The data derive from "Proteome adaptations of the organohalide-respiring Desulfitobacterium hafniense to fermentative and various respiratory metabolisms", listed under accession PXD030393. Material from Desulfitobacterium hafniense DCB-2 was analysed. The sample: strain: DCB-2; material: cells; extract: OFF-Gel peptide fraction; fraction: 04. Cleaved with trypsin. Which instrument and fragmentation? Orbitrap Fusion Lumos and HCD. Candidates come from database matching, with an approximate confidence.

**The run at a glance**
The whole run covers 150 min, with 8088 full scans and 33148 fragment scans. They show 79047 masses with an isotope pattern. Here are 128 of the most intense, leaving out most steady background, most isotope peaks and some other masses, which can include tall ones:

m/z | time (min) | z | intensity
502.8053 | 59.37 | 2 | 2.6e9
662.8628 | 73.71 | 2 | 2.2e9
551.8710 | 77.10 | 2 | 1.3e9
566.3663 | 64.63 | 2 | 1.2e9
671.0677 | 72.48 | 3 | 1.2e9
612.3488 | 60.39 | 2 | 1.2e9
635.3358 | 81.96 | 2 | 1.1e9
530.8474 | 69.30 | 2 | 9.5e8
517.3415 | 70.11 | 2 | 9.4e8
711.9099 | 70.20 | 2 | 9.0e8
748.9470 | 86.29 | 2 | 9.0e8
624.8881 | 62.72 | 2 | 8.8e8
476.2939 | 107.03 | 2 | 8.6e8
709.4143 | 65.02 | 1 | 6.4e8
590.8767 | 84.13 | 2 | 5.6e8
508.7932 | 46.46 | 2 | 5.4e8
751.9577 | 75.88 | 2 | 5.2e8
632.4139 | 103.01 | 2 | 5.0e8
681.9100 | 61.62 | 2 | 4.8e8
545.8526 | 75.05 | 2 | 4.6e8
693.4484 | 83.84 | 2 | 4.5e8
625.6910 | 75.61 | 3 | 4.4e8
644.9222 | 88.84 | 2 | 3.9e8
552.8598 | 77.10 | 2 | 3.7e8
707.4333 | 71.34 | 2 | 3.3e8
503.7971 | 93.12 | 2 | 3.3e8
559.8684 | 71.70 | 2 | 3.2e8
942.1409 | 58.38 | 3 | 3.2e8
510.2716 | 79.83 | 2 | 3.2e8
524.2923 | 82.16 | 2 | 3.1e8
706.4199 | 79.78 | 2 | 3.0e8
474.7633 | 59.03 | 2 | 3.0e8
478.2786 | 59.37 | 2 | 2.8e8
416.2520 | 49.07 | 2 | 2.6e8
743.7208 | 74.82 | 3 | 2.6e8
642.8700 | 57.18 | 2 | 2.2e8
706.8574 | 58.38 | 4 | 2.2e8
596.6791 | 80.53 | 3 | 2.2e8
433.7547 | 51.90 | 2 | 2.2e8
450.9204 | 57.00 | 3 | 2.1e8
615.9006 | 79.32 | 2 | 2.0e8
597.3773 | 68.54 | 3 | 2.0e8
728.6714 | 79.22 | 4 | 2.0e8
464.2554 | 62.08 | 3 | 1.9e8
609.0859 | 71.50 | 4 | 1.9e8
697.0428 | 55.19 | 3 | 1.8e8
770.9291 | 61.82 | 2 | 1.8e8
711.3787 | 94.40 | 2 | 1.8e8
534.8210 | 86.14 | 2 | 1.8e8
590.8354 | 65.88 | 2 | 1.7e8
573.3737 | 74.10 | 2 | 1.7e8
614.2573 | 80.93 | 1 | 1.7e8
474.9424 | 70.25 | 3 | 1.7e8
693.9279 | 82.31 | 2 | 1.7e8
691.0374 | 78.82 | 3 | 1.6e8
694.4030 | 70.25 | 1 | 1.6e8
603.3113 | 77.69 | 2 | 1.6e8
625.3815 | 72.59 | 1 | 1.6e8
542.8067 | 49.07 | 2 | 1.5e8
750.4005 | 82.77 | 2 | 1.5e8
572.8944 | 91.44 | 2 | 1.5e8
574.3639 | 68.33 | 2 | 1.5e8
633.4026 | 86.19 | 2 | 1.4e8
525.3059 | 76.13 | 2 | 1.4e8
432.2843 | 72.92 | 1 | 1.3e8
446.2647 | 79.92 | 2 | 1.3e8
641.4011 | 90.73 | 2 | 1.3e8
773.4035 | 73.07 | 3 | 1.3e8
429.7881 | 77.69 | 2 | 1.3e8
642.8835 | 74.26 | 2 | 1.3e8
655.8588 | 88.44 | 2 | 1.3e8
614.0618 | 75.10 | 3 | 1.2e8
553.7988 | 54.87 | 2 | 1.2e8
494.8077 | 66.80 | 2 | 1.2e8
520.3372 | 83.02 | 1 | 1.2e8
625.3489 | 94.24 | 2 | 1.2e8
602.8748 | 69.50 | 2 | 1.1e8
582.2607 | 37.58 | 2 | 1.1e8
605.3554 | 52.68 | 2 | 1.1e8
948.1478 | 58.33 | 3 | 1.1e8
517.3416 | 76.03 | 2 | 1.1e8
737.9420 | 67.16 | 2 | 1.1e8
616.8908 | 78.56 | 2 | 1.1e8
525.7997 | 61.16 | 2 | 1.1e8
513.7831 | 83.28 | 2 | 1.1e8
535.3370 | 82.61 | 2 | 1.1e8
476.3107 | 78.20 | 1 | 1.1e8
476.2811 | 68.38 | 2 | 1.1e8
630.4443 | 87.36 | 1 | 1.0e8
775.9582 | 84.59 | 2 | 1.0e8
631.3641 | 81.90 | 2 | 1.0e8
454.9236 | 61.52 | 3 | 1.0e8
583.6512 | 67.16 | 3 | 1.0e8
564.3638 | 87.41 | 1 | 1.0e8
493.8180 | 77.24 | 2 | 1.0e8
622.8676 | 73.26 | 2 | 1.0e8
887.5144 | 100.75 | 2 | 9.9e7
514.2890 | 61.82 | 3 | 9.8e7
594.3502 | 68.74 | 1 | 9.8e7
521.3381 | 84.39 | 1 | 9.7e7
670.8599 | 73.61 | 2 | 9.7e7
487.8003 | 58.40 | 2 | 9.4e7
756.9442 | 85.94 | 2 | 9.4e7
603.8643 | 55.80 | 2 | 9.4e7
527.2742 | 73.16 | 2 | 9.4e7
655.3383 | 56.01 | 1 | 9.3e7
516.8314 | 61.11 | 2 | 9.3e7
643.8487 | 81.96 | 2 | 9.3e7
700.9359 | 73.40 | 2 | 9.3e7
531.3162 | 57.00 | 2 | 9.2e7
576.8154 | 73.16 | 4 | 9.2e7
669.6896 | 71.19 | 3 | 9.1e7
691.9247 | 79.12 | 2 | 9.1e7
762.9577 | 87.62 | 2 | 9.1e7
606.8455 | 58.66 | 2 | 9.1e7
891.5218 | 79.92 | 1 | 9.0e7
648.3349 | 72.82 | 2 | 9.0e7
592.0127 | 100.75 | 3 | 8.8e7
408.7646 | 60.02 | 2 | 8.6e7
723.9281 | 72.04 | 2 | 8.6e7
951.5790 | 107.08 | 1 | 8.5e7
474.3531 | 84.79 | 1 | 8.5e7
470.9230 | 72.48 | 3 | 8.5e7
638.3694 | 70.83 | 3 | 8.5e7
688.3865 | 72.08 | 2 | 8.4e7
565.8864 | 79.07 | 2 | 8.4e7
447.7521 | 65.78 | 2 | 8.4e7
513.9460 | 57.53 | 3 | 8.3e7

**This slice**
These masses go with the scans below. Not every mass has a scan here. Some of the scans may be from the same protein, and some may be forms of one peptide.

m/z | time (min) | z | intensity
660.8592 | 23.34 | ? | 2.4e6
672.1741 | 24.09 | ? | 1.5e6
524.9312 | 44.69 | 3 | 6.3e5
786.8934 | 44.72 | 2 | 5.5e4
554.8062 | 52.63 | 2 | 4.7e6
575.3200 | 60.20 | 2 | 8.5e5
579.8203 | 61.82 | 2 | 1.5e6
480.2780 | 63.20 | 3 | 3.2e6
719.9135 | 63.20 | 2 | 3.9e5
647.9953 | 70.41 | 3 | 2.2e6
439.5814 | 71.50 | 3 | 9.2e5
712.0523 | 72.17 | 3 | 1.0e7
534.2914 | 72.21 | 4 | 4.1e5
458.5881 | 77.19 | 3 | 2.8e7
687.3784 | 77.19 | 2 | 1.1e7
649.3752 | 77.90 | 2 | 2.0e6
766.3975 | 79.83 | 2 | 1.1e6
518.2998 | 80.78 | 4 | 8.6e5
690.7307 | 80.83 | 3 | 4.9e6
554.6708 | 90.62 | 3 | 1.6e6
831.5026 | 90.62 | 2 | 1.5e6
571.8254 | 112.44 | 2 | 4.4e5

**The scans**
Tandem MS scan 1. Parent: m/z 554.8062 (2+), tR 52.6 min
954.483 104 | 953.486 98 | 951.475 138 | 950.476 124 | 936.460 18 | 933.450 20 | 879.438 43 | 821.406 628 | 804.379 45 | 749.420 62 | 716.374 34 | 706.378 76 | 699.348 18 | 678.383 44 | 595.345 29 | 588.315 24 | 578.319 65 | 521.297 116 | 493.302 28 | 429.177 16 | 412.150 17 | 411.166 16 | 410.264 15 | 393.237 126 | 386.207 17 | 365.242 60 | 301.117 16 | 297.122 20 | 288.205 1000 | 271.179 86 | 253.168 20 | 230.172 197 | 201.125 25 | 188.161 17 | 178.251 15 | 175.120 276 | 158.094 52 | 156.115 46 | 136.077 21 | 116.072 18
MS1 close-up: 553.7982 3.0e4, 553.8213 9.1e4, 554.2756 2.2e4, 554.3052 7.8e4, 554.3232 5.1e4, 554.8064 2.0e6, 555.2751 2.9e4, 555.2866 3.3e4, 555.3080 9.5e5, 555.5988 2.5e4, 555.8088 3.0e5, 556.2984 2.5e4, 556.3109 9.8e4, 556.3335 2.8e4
Interpretation: [+229.1629]-YQGQDIR
Posterior probability: 99%
Alternative assignments: none found
Assigned peaks: 136.077 is immonium Y | 158.094 is y1-NH3+ | 175.120 is y1+ | 230.172 is cleaved tag | 271.179 is y2-NH3+ | 288.205 is y2+ | 301.117 is int GQD | 365.242 is a1+ | 386.207 is y3-NH3+ | 393.237 is b1+ | 429.177 is int QGQD | 493.302 is a2+ | 521.297 is b2+ | 578.319 is b3+ | 588.315 is y5+ | 678.383 is a4+ | 699.348 is y6-NH3+ | 706.378 is b4+ | 716.374 is y6+ | 804.379 is b5-NH3+ | 821.406 is b5+

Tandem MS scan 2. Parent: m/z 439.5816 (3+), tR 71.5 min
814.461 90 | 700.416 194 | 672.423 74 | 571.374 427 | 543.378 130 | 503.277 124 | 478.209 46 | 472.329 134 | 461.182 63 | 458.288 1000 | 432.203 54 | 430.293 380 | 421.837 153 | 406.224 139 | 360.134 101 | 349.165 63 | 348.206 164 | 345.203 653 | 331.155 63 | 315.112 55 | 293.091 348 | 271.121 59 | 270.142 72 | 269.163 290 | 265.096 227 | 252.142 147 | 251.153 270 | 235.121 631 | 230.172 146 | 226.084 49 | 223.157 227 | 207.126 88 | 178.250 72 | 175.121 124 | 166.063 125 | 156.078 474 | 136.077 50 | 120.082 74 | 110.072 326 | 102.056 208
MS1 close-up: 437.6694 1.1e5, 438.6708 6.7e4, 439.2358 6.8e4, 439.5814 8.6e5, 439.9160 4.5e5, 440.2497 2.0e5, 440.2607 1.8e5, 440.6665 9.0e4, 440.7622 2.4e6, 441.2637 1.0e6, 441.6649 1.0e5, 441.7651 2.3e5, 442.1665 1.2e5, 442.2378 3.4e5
Interpretation: [+229.1629]-DLLENPHIH
Posterior probability: 99%
Alternative assignments: none found
Assigned peaks: 102.056 is immonium E | 110.072 is immonium H | 156.078 is y1+ | 207.126 is int PH-CO | 230.172 is cleaved tag | 235.121 is int PH | 251.153 is y2-H2O+ | 252.142 is y4++ | 269.163 is y2+ | 345.203 is b1+ | 348.206 is int PHI | 349.165 is int NPH | 406.224 is y3+ | 430.293 is a2+ | 458.288 is b2+ | 478.209 is int ENPH | 503.277 is y4+ | 543.378 is a3+ | 571.374 is b3+ | 672.423 is a4+ | 700.416 is b4+ | 814.461 is b5+

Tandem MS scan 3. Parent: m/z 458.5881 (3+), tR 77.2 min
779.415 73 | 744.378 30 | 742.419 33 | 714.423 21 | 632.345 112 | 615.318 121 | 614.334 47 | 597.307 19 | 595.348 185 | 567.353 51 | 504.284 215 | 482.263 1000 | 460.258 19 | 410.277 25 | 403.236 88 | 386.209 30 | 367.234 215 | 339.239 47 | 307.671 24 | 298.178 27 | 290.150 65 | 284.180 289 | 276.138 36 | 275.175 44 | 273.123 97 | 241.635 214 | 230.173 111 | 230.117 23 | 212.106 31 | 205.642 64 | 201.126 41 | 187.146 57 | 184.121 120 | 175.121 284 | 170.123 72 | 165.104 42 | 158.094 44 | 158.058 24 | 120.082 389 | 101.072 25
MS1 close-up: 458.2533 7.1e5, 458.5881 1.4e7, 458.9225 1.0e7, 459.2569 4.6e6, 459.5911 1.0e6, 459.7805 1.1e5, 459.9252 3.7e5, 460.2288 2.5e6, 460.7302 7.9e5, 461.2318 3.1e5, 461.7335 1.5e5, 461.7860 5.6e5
Interpretation: [+229.1629]-HDIFQTLDR
Posterior probability: 99%
Alternative assignments: none found
Assigned peaks: 101.072 is immonium Q | 120.082 is immonium F | 158.094 is y1-NH3+ | 175.121 is y1+ | 184.121 is b1++ | 212.106 is int QT-H2O | 230.117 is int QT | 230.173 is cleaved tag | 241.635 is b2++ | 273.123 is y2-NH3+ | 276.138 is int FQ | 290.150 is y2+ | 298.178 is b3++ | 307.671 is y5-H2O++ | 339.239 is a1+ | 367.234 is b1+ | 386.209 is y3-NH3+ | 403.236 is y3+ | 482.263 is b2+ | 504.284 is y4+ | 567.353 is a3+ | 595.348 is b3+ | 614.334 is y5-H2O+ | 615.318 is y5-NH3+ | 632.345 is y5+ | 714.423 is a4+ | 742.419 is b4+ | 779.415 is y6+

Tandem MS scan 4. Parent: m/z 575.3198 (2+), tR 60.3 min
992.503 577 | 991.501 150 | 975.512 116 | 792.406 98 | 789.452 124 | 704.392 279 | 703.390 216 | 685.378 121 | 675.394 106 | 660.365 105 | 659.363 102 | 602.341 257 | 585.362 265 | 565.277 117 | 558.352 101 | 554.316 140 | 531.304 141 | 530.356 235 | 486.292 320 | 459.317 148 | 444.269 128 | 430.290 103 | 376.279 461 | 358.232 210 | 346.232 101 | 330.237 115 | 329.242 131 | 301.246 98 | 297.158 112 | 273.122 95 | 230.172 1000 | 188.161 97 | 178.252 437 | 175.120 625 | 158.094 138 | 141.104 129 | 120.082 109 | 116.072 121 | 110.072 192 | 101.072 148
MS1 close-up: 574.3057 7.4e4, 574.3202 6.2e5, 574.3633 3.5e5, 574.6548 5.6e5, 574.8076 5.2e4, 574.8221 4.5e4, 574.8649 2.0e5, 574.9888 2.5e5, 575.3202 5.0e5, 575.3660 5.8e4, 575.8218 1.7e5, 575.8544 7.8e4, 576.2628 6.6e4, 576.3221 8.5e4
Interpretation: [+229.1629]-QQVFGADR
Posterior probability: 98%
Alternative assignments: none found
Assigned peaks: 101.072 is immonium Q | 120.082 is immonium F | 158.094 is y1-NH3+ | 175.120 is y1+ | 230.172 is cleaved tag | 273.122 is y2-NH3+ | 330.237 is a1+ | 358.232 is b1+ | 486.292 is b2+ | 565.277 is y5+ | 585.362 is b3+ | 789.452 is b5+ | 792.406 is y7+ | 975.512 is b7+

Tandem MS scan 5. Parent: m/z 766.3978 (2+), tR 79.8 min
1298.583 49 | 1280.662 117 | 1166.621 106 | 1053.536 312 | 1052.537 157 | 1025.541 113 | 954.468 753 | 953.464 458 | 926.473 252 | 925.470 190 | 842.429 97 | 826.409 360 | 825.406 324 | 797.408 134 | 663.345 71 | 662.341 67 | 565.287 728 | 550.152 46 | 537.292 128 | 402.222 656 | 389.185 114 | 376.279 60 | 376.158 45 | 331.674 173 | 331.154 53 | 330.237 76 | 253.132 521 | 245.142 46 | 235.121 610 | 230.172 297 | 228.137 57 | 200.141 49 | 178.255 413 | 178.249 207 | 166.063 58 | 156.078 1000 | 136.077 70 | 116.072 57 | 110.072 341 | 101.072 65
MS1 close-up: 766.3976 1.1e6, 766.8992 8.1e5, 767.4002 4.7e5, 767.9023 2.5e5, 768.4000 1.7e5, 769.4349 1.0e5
Interpretation: [+229.1629]-GDYPYQVINPH
Posterior probability: 50%
Alternative assignments: [+229.1629]-GDYPYQVLNPH 50%
Leucine and isoleucine cannot be told apart here.
Assigned peaks (first sequence): 101.072 is immonium Q | 110.072 is immonium H | 136.077 is immonium Y | 156.078 is y1+ | 200.141 is int QV-CO | 228.137 is int QV | 230.172 is cleaved tag | 235.121 is y2-H2O+ | 253.132 is y2+ | 389.185 is int PYQ | 402.222 is b2+ | 537.292 is a3+ | 565.287 is b3+ | 662.341 is b4+ | 797.408 is a5+ | 825.406 is b5+ | 925.470 is a6+ | 953.464 is b6+ | 1052.537 is b7+

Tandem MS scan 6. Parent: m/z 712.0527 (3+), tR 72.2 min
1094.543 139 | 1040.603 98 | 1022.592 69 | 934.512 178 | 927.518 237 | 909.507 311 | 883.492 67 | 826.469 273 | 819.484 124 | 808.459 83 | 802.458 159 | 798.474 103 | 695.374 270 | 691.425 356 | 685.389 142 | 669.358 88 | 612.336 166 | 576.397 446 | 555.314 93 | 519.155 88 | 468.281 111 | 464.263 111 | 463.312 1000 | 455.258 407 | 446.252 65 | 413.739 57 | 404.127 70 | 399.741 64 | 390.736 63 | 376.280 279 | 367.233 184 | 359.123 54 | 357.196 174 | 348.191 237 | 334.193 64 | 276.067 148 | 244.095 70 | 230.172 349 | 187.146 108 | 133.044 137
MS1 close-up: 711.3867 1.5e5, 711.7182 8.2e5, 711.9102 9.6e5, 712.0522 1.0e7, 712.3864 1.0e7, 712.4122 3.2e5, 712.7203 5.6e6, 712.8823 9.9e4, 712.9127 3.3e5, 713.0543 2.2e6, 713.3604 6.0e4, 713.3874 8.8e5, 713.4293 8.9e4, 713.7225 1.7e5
Interpretation: [+229.1629]-HTSGTITLC[+57.0215]DQDISK[+229.1629]
Posterior probability: 99%
Alternative assignments: none found
Assigned peaks: 133.044 is immonium C(cam) | 230.172 is cleaved tag | 244.095 is int DQ | 276.067 is int C[+57.0215]D | 348.191 is b5-H2O++ | 357.196 is b5++ | 359.123 is int DQD | 367.233 is b1+ | 376.280 is y1+ | 404.127 is int C[+57.0215]DQ | 413.739 is b6++ | 455.258 is b7-H2O++ | 463.312 is y2+ | 464.263 is b7++ | 468.281 is b2+ | 519.155 is int C[+57.0215]DQD | 555.314 is b3+ | 576.397 is y3+ | 612.336 is b4+ | 691.425 is y4+ | 695.374 is b5-H2O+ | 798.474 is a6+ | 802.458 is y5-NH3+ | 808.459 is b6-H2O+ | 819.484 is y5+ | 826.469 is b6+ | 909.507 is b7-H2O+ | 927.518 is b7+ | 934.512 is y6+ | 1022.592 is b8-H2O+ | 1040.603 is b8+ | 1094.543 is y7+

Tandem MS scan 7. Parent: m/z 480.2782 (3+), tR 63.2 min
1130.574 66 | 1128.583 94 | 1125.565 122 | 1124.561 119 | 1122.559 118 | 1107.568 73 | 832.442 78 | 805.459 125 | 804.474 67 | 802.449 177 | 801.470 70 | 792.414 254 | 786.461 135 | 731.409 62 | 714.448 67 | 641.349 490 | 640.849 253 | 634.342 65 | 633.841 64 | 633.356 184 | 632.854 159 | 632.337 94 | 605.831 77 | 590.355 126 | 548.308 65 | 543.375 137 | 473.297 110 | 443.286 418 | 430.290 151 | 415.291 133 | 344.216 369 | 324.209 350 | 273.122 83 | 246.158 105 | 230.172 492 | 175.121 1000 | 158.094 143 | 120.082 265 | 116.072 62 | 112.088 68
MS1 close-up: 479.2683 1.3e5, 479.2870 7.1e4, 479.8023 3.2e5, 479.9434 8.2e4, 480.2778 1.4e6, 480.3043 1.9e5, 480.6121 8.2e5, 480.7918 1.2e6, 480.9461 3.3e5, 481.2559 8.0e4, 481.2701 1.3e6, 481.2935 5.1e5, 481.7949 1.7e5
Interpretation: [+229.1629]-NVFSDK[+229.1629]DR
Posterior probability: 99%
Alternative assignments: none found
Assigned peaks: 112.088 is immonium R-NH3 | 120.082 is immonium F | 158.094 is y1-NH3+ | 175.121 is y1+ | 230.172 is cleaved tag | 273.122 is y2-NH3+ | 324.209 is y3++ | 344.216 is b1+ | 415.291 is a2+ | 443.286 is b2+ | 473.297 is int DK[+229.1629] | 548.308 is y7++ | 590.355 is b3+ | 632.854 is b7++ | 633.356 is b7++ isotope | 792.414 is b5+ | 832.442 is y5-NH3+

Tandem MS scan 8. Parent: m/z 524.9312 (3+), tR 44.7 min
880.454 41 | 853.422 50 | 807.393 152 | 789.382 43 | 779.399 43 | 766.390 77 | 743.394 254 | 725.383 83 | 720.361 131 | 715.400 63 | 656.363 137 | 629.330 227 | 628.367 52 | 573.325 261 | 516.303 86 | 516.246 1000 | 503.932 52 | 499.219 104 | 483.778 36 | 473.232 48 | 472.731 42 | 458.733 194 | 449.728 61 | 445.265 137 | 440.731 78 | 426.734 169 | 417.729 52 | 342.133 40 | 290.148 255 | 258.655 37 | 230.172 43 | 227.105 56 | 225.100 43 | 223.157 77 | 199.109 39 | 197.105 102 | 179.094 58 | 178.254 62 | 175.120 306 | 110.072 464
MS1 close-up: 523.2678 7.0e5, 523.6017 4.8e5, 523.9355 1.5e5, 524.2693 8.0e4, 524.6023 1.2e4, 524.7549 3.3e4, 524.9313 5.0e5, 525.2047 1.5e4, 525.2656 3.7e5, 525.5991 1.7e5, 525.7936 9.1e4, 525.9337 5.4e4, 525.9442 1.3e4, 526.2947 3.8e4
Interpretation: [+229.1629]-SQAGM[+15.9949]SHIPEDR
Posterior probability: 99%
Alternative assignments: none found
Assigned peaks: 110.072 is immonium H | 175.120 is y1+ | 197.105 is int SH-CO | 199.109 is int PE-CO | 225.100 is int SH | 227.105 is int PE | 230.172 is cleaved tag | 290.148 is y2+ | 342.133 is int PED | 445.265 is b2+ | 472.731 is b7++ | 473.232 is b7++ isotope | 499.219 is y4-NH3+ | 516.246 is y4+ | 516.303 is b3+ | 573.325 is b4+ | 629.330 is y5+ | 656.363 is b5-CH4SO+ | 720.361 is b5+ | 743.394 is b6-CH4SO+ | 766.390 is y6+ | 779.399 is a6+ | 789.382 is b6-H2O+ | 807.393 is b6+ | 853.422 is y7+ | 880.454 is b7-CH4SO+

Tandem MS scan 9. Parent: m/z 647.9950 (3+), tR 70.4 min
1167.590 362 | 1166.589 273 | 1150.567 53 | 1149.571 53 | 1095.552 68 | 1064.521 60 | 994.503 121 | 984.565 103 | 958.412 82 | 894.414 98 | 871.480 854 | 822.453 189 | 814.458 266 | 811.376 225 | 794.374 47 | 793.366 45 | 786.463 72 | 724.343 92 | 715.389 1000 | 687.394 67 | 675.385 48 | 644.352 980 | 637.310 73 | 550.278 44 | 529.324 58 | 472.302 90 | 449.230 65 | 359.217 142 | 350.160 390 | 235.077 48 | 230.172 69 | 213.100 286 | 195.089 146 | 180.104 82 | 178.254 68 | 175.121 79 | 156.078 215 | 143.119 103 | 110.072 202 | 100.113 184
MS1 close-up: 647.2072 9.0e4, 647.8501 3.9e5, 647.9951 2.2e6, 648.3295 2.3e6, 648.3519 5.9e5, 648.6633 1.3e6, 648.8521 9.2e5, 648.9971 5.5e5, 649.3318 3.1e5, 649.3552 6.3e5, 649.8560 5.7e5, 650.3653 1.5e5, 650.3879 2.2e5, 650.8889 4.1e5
Interpretation: [+229.1629]-EIGDAVGLM[+15.9949]SSSTVHGH
Posterior probability: 99%
Alternative assignments: none found
Assigned peaks: 110.072 is immonium H | 156.078 is y1+ | 195.089 is y2-H2O+ | 213.100 is y2+ | 230.172 is cleaved tag | 235.077 is int M[+15.9949]S | 350.160 is y3+ | 359.217 is b1+ | 449.230 is y4+ | 472.302 is b2+ | 529.324 is b3+ | 550.278 is y5+ | 637.310 is y6+ | 644.352 is b4+ | 687.394 is a5+ | 715.389 is b5+ | 724.343 is y7+ | 786.463 is a6+ | 793.366 is y8-H2O+ | 811.376 is y8+ | 814.458 is b6+ | 871.480 is b7+ | 894.414 is y9-CH4SO+ | 958.412 is y9+ | 984.565 is b8+ | 1064.521 is y11-CH4SO+

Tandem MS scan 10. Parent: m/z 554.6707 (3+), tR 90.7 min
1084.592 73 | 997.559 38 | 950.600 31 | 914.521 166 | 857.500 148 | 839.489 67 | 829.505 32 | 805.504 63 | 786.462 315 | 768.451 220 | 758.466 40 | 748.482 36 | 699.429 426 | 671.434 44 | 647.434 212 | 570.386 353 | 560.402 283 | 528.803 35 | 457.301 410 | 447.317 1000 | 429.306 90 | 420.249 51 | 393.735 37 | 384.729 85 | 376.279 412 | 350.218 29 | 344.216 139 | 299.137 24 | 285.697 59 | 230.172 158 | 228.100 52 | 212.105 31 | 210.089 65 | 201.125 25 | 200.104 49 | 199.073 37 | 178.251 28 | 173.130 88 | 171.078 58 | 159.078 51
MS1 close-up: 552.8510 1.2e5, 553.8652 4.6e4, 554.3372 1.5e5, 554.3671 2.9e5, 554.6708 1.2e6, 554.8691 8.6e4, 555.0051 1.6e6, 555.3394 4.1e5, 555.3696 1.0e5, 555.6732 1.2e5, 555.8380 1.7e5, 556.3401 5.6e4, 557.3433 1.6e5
Interpretation: [+229.1629]-NILESAGTSLAK[+229.1629]
Posterior probability: 99%
Alternative assignments: none found
Assigned peaks: 159.078 is int SA | 173.130 is int SL-CO | 201.125 is int SL | 230.172 is cleaved tag | 344.216 is b1+ | 376.279 is y1+ | 429.306 is a2+ | 447.317 is y2+ | 457.301 is b2+ | 560.402 is y3+ | 570.386 is b3+ | 647.434 is y4+ | 671.434 is a4+ | 699.429 is b4+ | 748.482 is y5+ | 758.466 is a5+ | 768.451 is b5-H2O+ | 786.462 is b5+ | 805.504 is y6+ | 829.505 is a6+ | 839.489 is b6-H2O+ | 857.500 is b6+ | 914.521 is b7+ | 997.559 is b8-H2O+ | 1084.592 is b9-H2O+

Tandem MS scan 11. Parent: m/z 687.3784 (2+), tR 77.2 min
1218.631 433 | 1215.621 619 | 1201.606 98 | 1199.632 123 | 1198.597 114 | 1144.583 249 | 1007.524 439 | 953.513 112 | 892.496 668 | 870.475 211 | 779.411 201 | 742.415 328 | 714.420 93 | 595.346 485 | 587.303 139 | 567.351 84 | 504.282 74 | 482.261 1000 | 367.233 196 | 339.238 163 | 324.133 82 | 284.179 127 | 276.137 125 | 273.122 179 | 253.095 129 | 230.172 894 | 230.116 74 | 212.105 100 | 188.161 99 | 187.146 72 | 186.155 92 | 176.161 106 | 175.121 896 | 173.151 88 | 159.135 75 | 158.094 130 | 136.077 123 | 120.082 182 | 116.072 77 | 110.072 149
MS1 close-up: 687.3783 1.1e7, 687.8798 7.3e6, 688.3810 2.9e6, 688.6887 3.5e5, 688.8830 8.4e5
Same neutral mass as scan 3, in a different charge state and at about the same time. Recurring here: scan 3's b1+, b2+, b3+, b4+, y1+, y4+ and y6+.
Interpretation: [+229.1629]-HDIFQTLDR
Posterior probability: 99%
Alternative assignments: none found
Assigned peaks: 110.072 is immonium H | 120.082 is immonium F | 158.094 is y1-NH3+ | 175.121 is y1+ | 212.105 is int QT-H2O | 230.116 is int QT | 230.172 is cleaved tag | 273.122 is y2-NH3+ | 276.137 is int FQ | 339.238 is a1+ | 367.233 is b1+ | 482.261 is b2+ | 504.282 is y4+ | 567.351 is a3+ | 595.346 is b3+ | 714.420 is a4+ | 742.415 is b4+ | 779.411 is y6+ | 870.475 is b5+ | 892.496 is y7+ | 953.513 is b6-H2O+ | 1007.524 is y8+ | 1199.632 is b8+

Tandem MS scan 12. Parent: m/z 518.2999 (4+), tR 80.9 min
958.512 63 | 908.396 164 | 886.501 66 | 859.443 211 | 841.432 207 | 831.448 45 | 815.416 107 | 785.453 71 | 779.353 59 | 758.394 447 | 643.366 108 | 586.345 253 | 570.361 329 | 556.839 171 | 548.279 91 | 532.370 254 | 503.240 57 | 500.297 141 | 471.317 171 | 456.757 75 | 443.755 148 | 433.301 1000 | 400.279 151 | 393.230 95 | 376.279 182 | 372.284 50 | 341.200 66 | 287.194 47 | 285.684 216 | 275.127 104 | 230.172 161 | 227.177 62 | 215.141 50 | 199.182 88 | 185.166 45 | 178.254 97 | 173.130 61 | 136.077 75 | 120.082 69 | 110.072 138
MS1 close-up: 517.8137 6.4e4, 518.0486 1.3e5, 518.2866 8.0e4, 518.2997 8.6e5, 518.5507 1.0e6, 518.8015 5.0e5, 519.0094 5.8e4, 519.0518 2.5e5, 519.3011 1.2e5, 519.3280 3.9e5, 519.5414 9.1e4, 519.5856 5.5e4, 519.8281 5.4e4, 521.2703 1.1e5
Interpretation: [+229.1629]-GLADGDTVLLTSQHGK[+229.1629]
Posterior probability: 99%
Alternative assignments: none found
Assigned peaks: 110.072 is immonium H | 199.182 is int LL-CO | 215.141 is int LT | 227.177 is int LL | 230.172 is cleaved tag | 285.684 is y3++ | 287.194 is b1+ | 341.200 is y4-NH3++ | 372.284 is a2+ | 376.279 is y1+ | 393.230 is y5++ | 400.279 is b2+ | 433.301 is y2+ | 443.755 is y6++ | 471.317 is b3+ | 500.297 is y7++ | 556.839 is y8++ | 570.361 is y3+ | 586.345 is b4+ | 643.366 is b5+ | 758.394 is b6+ | 785.453 is y5+ | 831.448 is a7+ | 841.432 is b7-H2O+ | 859.443 is b7+ | 886.501 is y6+ | 958.512 is b8+

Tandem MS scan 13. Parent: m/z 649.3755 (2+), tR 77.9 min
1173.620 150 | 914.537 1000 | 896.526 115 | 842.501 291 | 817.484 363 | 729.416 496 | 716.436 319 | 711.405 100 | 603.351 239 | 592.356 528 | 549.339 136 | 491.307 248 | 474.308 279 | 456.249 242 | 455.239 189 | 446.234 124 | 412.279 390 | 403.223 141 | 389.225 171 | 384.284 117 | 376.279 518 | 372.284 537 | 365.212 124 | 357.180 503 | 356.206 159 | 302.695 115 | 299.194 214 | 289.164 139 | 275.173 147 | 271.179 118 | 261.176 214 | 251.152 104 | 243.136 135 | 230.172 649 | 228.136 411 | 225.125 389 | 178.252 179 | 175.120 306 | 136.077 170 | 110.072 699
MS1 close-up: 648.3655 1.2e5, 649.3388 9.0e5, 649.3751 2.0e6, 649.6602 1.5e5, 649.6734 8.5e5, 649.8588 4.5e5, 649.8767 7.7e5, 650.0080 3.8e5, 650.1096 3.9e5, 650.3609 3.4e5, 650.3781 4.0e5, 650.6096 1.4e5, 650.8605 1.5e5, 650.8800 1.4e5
Interpretation: [+42.0106]-SINVLHTDK[+229.1629]
Posterior probability: 99%
Alternative assignments: none found
Assigned peaks: 110.072 is immonium H | 225.125 is b2-H2O+ | 230.172 is cleaved tag | 243.136 is b2+ | 356.206 is y4-H2O++ | 357.180 is b3+ | 365.212 is y4++ | 376.279 is y1+ | 456.249 is b4+ | 491.307 is y2+ | 592.356 is y3+ | 711.405 is y4-H2O+ | 729.416 is y4+ | 842.501 is y5+

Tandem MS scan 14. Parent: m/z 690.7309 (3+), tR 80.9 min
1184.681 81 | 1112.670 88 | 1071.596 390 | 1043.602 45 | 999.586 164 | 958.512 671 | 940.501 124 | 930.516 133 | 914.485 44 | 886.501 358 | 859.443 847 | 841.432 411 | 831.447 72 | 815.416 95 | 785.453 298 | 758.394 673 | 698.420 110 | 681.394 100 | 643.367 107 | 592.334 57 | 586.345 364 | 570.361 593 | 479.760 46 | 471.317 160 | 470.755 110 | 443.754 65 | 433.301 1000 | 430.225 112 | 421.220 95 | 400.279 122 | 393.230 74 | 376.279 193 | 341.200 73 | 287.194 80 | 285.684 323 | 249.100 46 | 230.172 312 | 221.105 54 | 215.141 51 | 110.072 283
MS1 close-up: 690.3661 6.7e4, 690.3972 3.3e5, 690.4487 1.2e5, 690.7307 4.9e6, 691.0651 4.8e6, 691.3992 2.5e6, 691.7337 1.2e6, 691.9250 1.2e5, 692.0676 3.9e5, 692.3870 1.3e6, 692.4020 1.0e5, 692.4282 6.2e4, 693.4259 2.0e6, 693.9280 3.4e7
The same neutral mass as scan 12, at another charge and at about the same time. Shared peaks include scan 12's y1+, y2+, y3+, y3++, y5+, y5++, y6+ and y6++.
Interpretation: [+229.1629]-GLADGDTVLLTSQHGK[+229.1629]
Posterior probability: 99%
Alternative assignments: none found
Assigned peaks: 110.072 is immonium H | 215.141 is int LT | 230.172 is cleaved tag | 285.684 is y3++ | 287.194 is b1+ | 341.200 is y4-NH3++ | 376.279 is y1+ | 393.230 is y5++ | 400.279 is b2+ | 433.301 is y2+ | 443.754 is y6++ | 471.317 is b3+ | 570.361 is y3+ | 586.345 is b4+ | 643.367 is b5+ | 681.394 is y4-NH3+ | 698.420 is y4+ | 758.394 is b6+ | 785.453 is y5+ | 831.447 is a7+ | 841.432 is b7-H2O+ | 859.443 is b7+ | 886.501 is y6+ | 930.516 is a8+ | 940.501 is b8-H2O+ | 958.512 is b8+ | 999.586 is y7+ | 1043.602 is a9+ | 1071.596 is b9+ | 1112.670 is y8+ | 1184.681 is b10+

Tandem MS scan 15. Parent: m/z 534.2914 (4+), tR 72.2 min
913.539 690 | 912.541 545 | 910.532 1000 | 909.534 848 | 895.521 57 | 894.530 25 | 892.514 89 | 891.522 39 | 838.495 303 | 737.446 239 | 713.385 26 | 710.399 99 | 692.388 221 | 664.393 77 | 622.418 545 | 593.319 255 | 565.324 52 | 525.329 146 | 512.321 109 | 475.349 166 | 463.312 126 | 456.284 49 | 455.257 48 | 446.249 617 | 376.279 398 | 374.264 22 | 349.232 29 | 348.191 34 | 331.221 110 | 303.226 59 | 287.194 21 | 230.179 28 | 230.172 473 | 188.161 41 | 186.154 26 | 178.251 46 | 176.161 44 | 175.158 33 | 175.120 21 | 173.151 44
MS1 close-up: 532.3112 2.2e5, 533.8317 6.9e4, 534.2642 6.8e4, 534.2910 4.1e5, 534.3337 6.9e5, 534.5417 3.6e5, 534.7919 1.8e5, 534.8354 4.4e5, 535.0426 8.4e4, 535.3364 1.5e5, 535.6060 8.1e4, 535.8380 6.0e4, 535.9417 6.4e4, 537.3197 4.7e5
Interpretation: [+229.1629]-HTSGTITLC[+57.0215]DQDISK[+229.1629]
Posterior probability: 60%
Alternative assignments: none found
Assigned peaks: 230.172 is cleaved tag | 348.191 is b5-H2O++ | 376.279 is y1+ | 455.257 is b7-H2O++ | 463.312 is y2+ | 713.385 is b5+

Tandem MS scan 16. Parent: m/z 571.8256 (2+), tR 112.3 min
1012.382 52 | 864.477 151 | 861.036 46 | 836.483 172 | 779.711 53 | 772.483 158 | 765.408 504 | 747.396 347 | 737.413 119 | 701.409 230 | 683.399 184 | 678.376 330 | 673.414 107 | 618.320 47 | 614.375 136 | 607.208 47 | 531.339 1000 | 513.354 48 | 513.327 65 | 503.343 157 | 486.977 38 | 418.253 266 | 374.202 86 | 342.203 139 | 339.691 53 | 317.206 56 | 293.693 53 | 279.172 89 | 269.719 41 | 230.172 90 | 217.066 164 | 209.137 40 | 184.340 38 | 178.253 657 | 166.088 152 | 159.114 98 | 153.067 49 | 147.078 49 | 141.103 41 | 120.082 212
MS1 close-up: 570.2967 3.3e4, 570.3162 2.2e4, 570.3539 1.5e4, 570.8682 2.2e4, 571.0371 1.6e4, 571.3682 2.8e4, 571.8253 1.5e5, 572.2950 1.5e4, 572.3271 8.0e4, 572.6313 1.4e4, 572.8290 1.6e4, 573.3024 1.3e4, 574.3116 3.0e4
Interpretation: [+229.1629]-STLM[+15.9949]SVLF
Posterior probability: 99%
Alternative assignments: none found
Assigned peaks: 120.082 is immonium F | 166.088 is y1+ | 230.172 is cleaved tag | 279.172 is y2+ | 317.206 is b1+ | 418.253 is b2+ | 503.343 is a3+ | 513.327 is b3-H2O+ | 531.339 is b3+ | 614.375 is b4-CH4SO+ | 678.376 is b4+ | 701.409 is b5-CH4SO+ | 737.413 is a5+ | 747.396 is b5-H2O+ | 765.408 is b5+ | 836.483 is a6+ | 864.477 is b6+

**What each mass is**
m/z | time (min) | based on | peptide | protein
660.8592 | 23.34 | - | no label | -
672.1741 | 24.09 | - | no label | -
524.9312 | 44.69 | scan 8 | [+229.1629]-SQAGM[+15.9949]SHIPEDR | ABC transporter related (B8FSS8)
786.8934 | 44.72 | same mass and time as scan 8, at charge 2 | [+229.1629]-SQAGM[+15.9949]SHIPEDR | ABC transporter related (B8FSS8)
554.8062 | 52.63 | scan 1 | [+229.1629]-YQGQDIR | DegV family protein (B8FXA6)
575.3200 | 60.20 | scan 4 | [+229.1629]-QQVFGADR | Molybdopterin oxidoreductase (B8FR75)
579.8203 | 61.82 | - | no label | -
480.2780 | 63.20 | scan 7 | [+229.1629]-NVFSDK[+229.1629]DR | Rubrerythrin (B8FTA1)
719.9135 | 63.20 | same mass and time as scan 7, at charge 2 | [+229.1629]-NVFSDK[+229.1629]DR | Rubrerythrin (B8FTA1)
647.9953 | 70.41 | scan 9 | [+229.1629]-EIGDAVGLM[+15.9949]SSSTVHGH | lexA
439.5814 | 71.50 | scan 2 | [+229.1629]-DLLENPHIH | DegV family protein (B8FXA6)
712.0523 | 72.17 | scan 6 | [+229.1629]-HTSGTITLC[+57.0215]DQDISK[+229.1629] | ABC transporter related (B8FSS8)
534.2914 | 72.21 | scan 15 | [+229.1629]-HTSGTITLC[+57.0215]DQDISK[+229.1629] (uncertain) | ABC transporter related (B8FSS8), if the peptide is right
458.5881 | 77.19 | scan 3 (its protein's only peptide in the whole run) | [+229.1629]-HDIFQTLDR | 3-hydroxybutyryl-CoA dehydrogenase (B8FXG8) (rests on one peptide)
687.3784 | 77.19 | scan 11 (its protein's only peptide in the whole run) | [+229.1629]-HDIFQTLDR | 3-hydroxybutyryl-CoA dehydrogenase (B8FXG8) (rests on one peptide)
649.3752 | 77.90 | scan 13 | [+42.0106]-SINVLHTDK[+229.1629] | Endoribonuclease L-PSP (B8G261)
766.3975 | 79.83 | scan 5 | [+229.1629]-GDYPYQVINPH (I or L uncertain) | Molybdopterin oxidoreductase (B8FR75)
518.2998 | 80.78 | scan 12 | [+229.1629]-GLADGDTVLLTSQHGK[+229.1629] | Molybdopterin oxidoreductase (B8FR75)
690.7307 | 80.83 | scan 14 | [+229.1629]-GLADGDTVLLTSQHGK[+229.1629] | Molybdopterin oxidoreductase (B8FR75)
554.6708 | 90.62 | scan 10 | [+229.1629]-NILESAGTSLAK[+229.1629] | Endoribonuclease L-PSP (B8G261)
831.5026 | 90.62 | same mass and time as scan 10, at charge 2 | [+229.1629]-NILESAGTSLAK[+229.1629] | Endoribonuclease L-PSP (B8G261)
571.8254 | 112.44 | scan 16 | [+229.1629]-STLM[+15.9949]SVLF | ABC transporter related (B8FSS8)

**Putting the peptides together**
- Scans 1 and 2: 2 peptides of DegV family protein (Dhaf_2801, B8FXA6). These scans cover residues 105-113 and 252-258 of its 284 residues.
- Scans 4, 5, 12 and 14: 3 peptides of Molybdopterin oxidoreductase (Dhaf_1950, B8FR75). These scans cover residues 105-112, 718-728 and 762-777 of its 858 residues.
- Scans 6, 8 and 16: 3 peptides of ABC transporter related (Dhaf_2258, B8FSS8). These scans cover residues 45-52, 311-325 and 332-343 of its 514 residues. Scan 15 may belong here too.
- Scans 10 and 13: 2 peptides of Endoribonuclease L-PSP (Dhaf_1323, B8G261). These scans cover residues 2-10 and 60-71 of its 126 residues.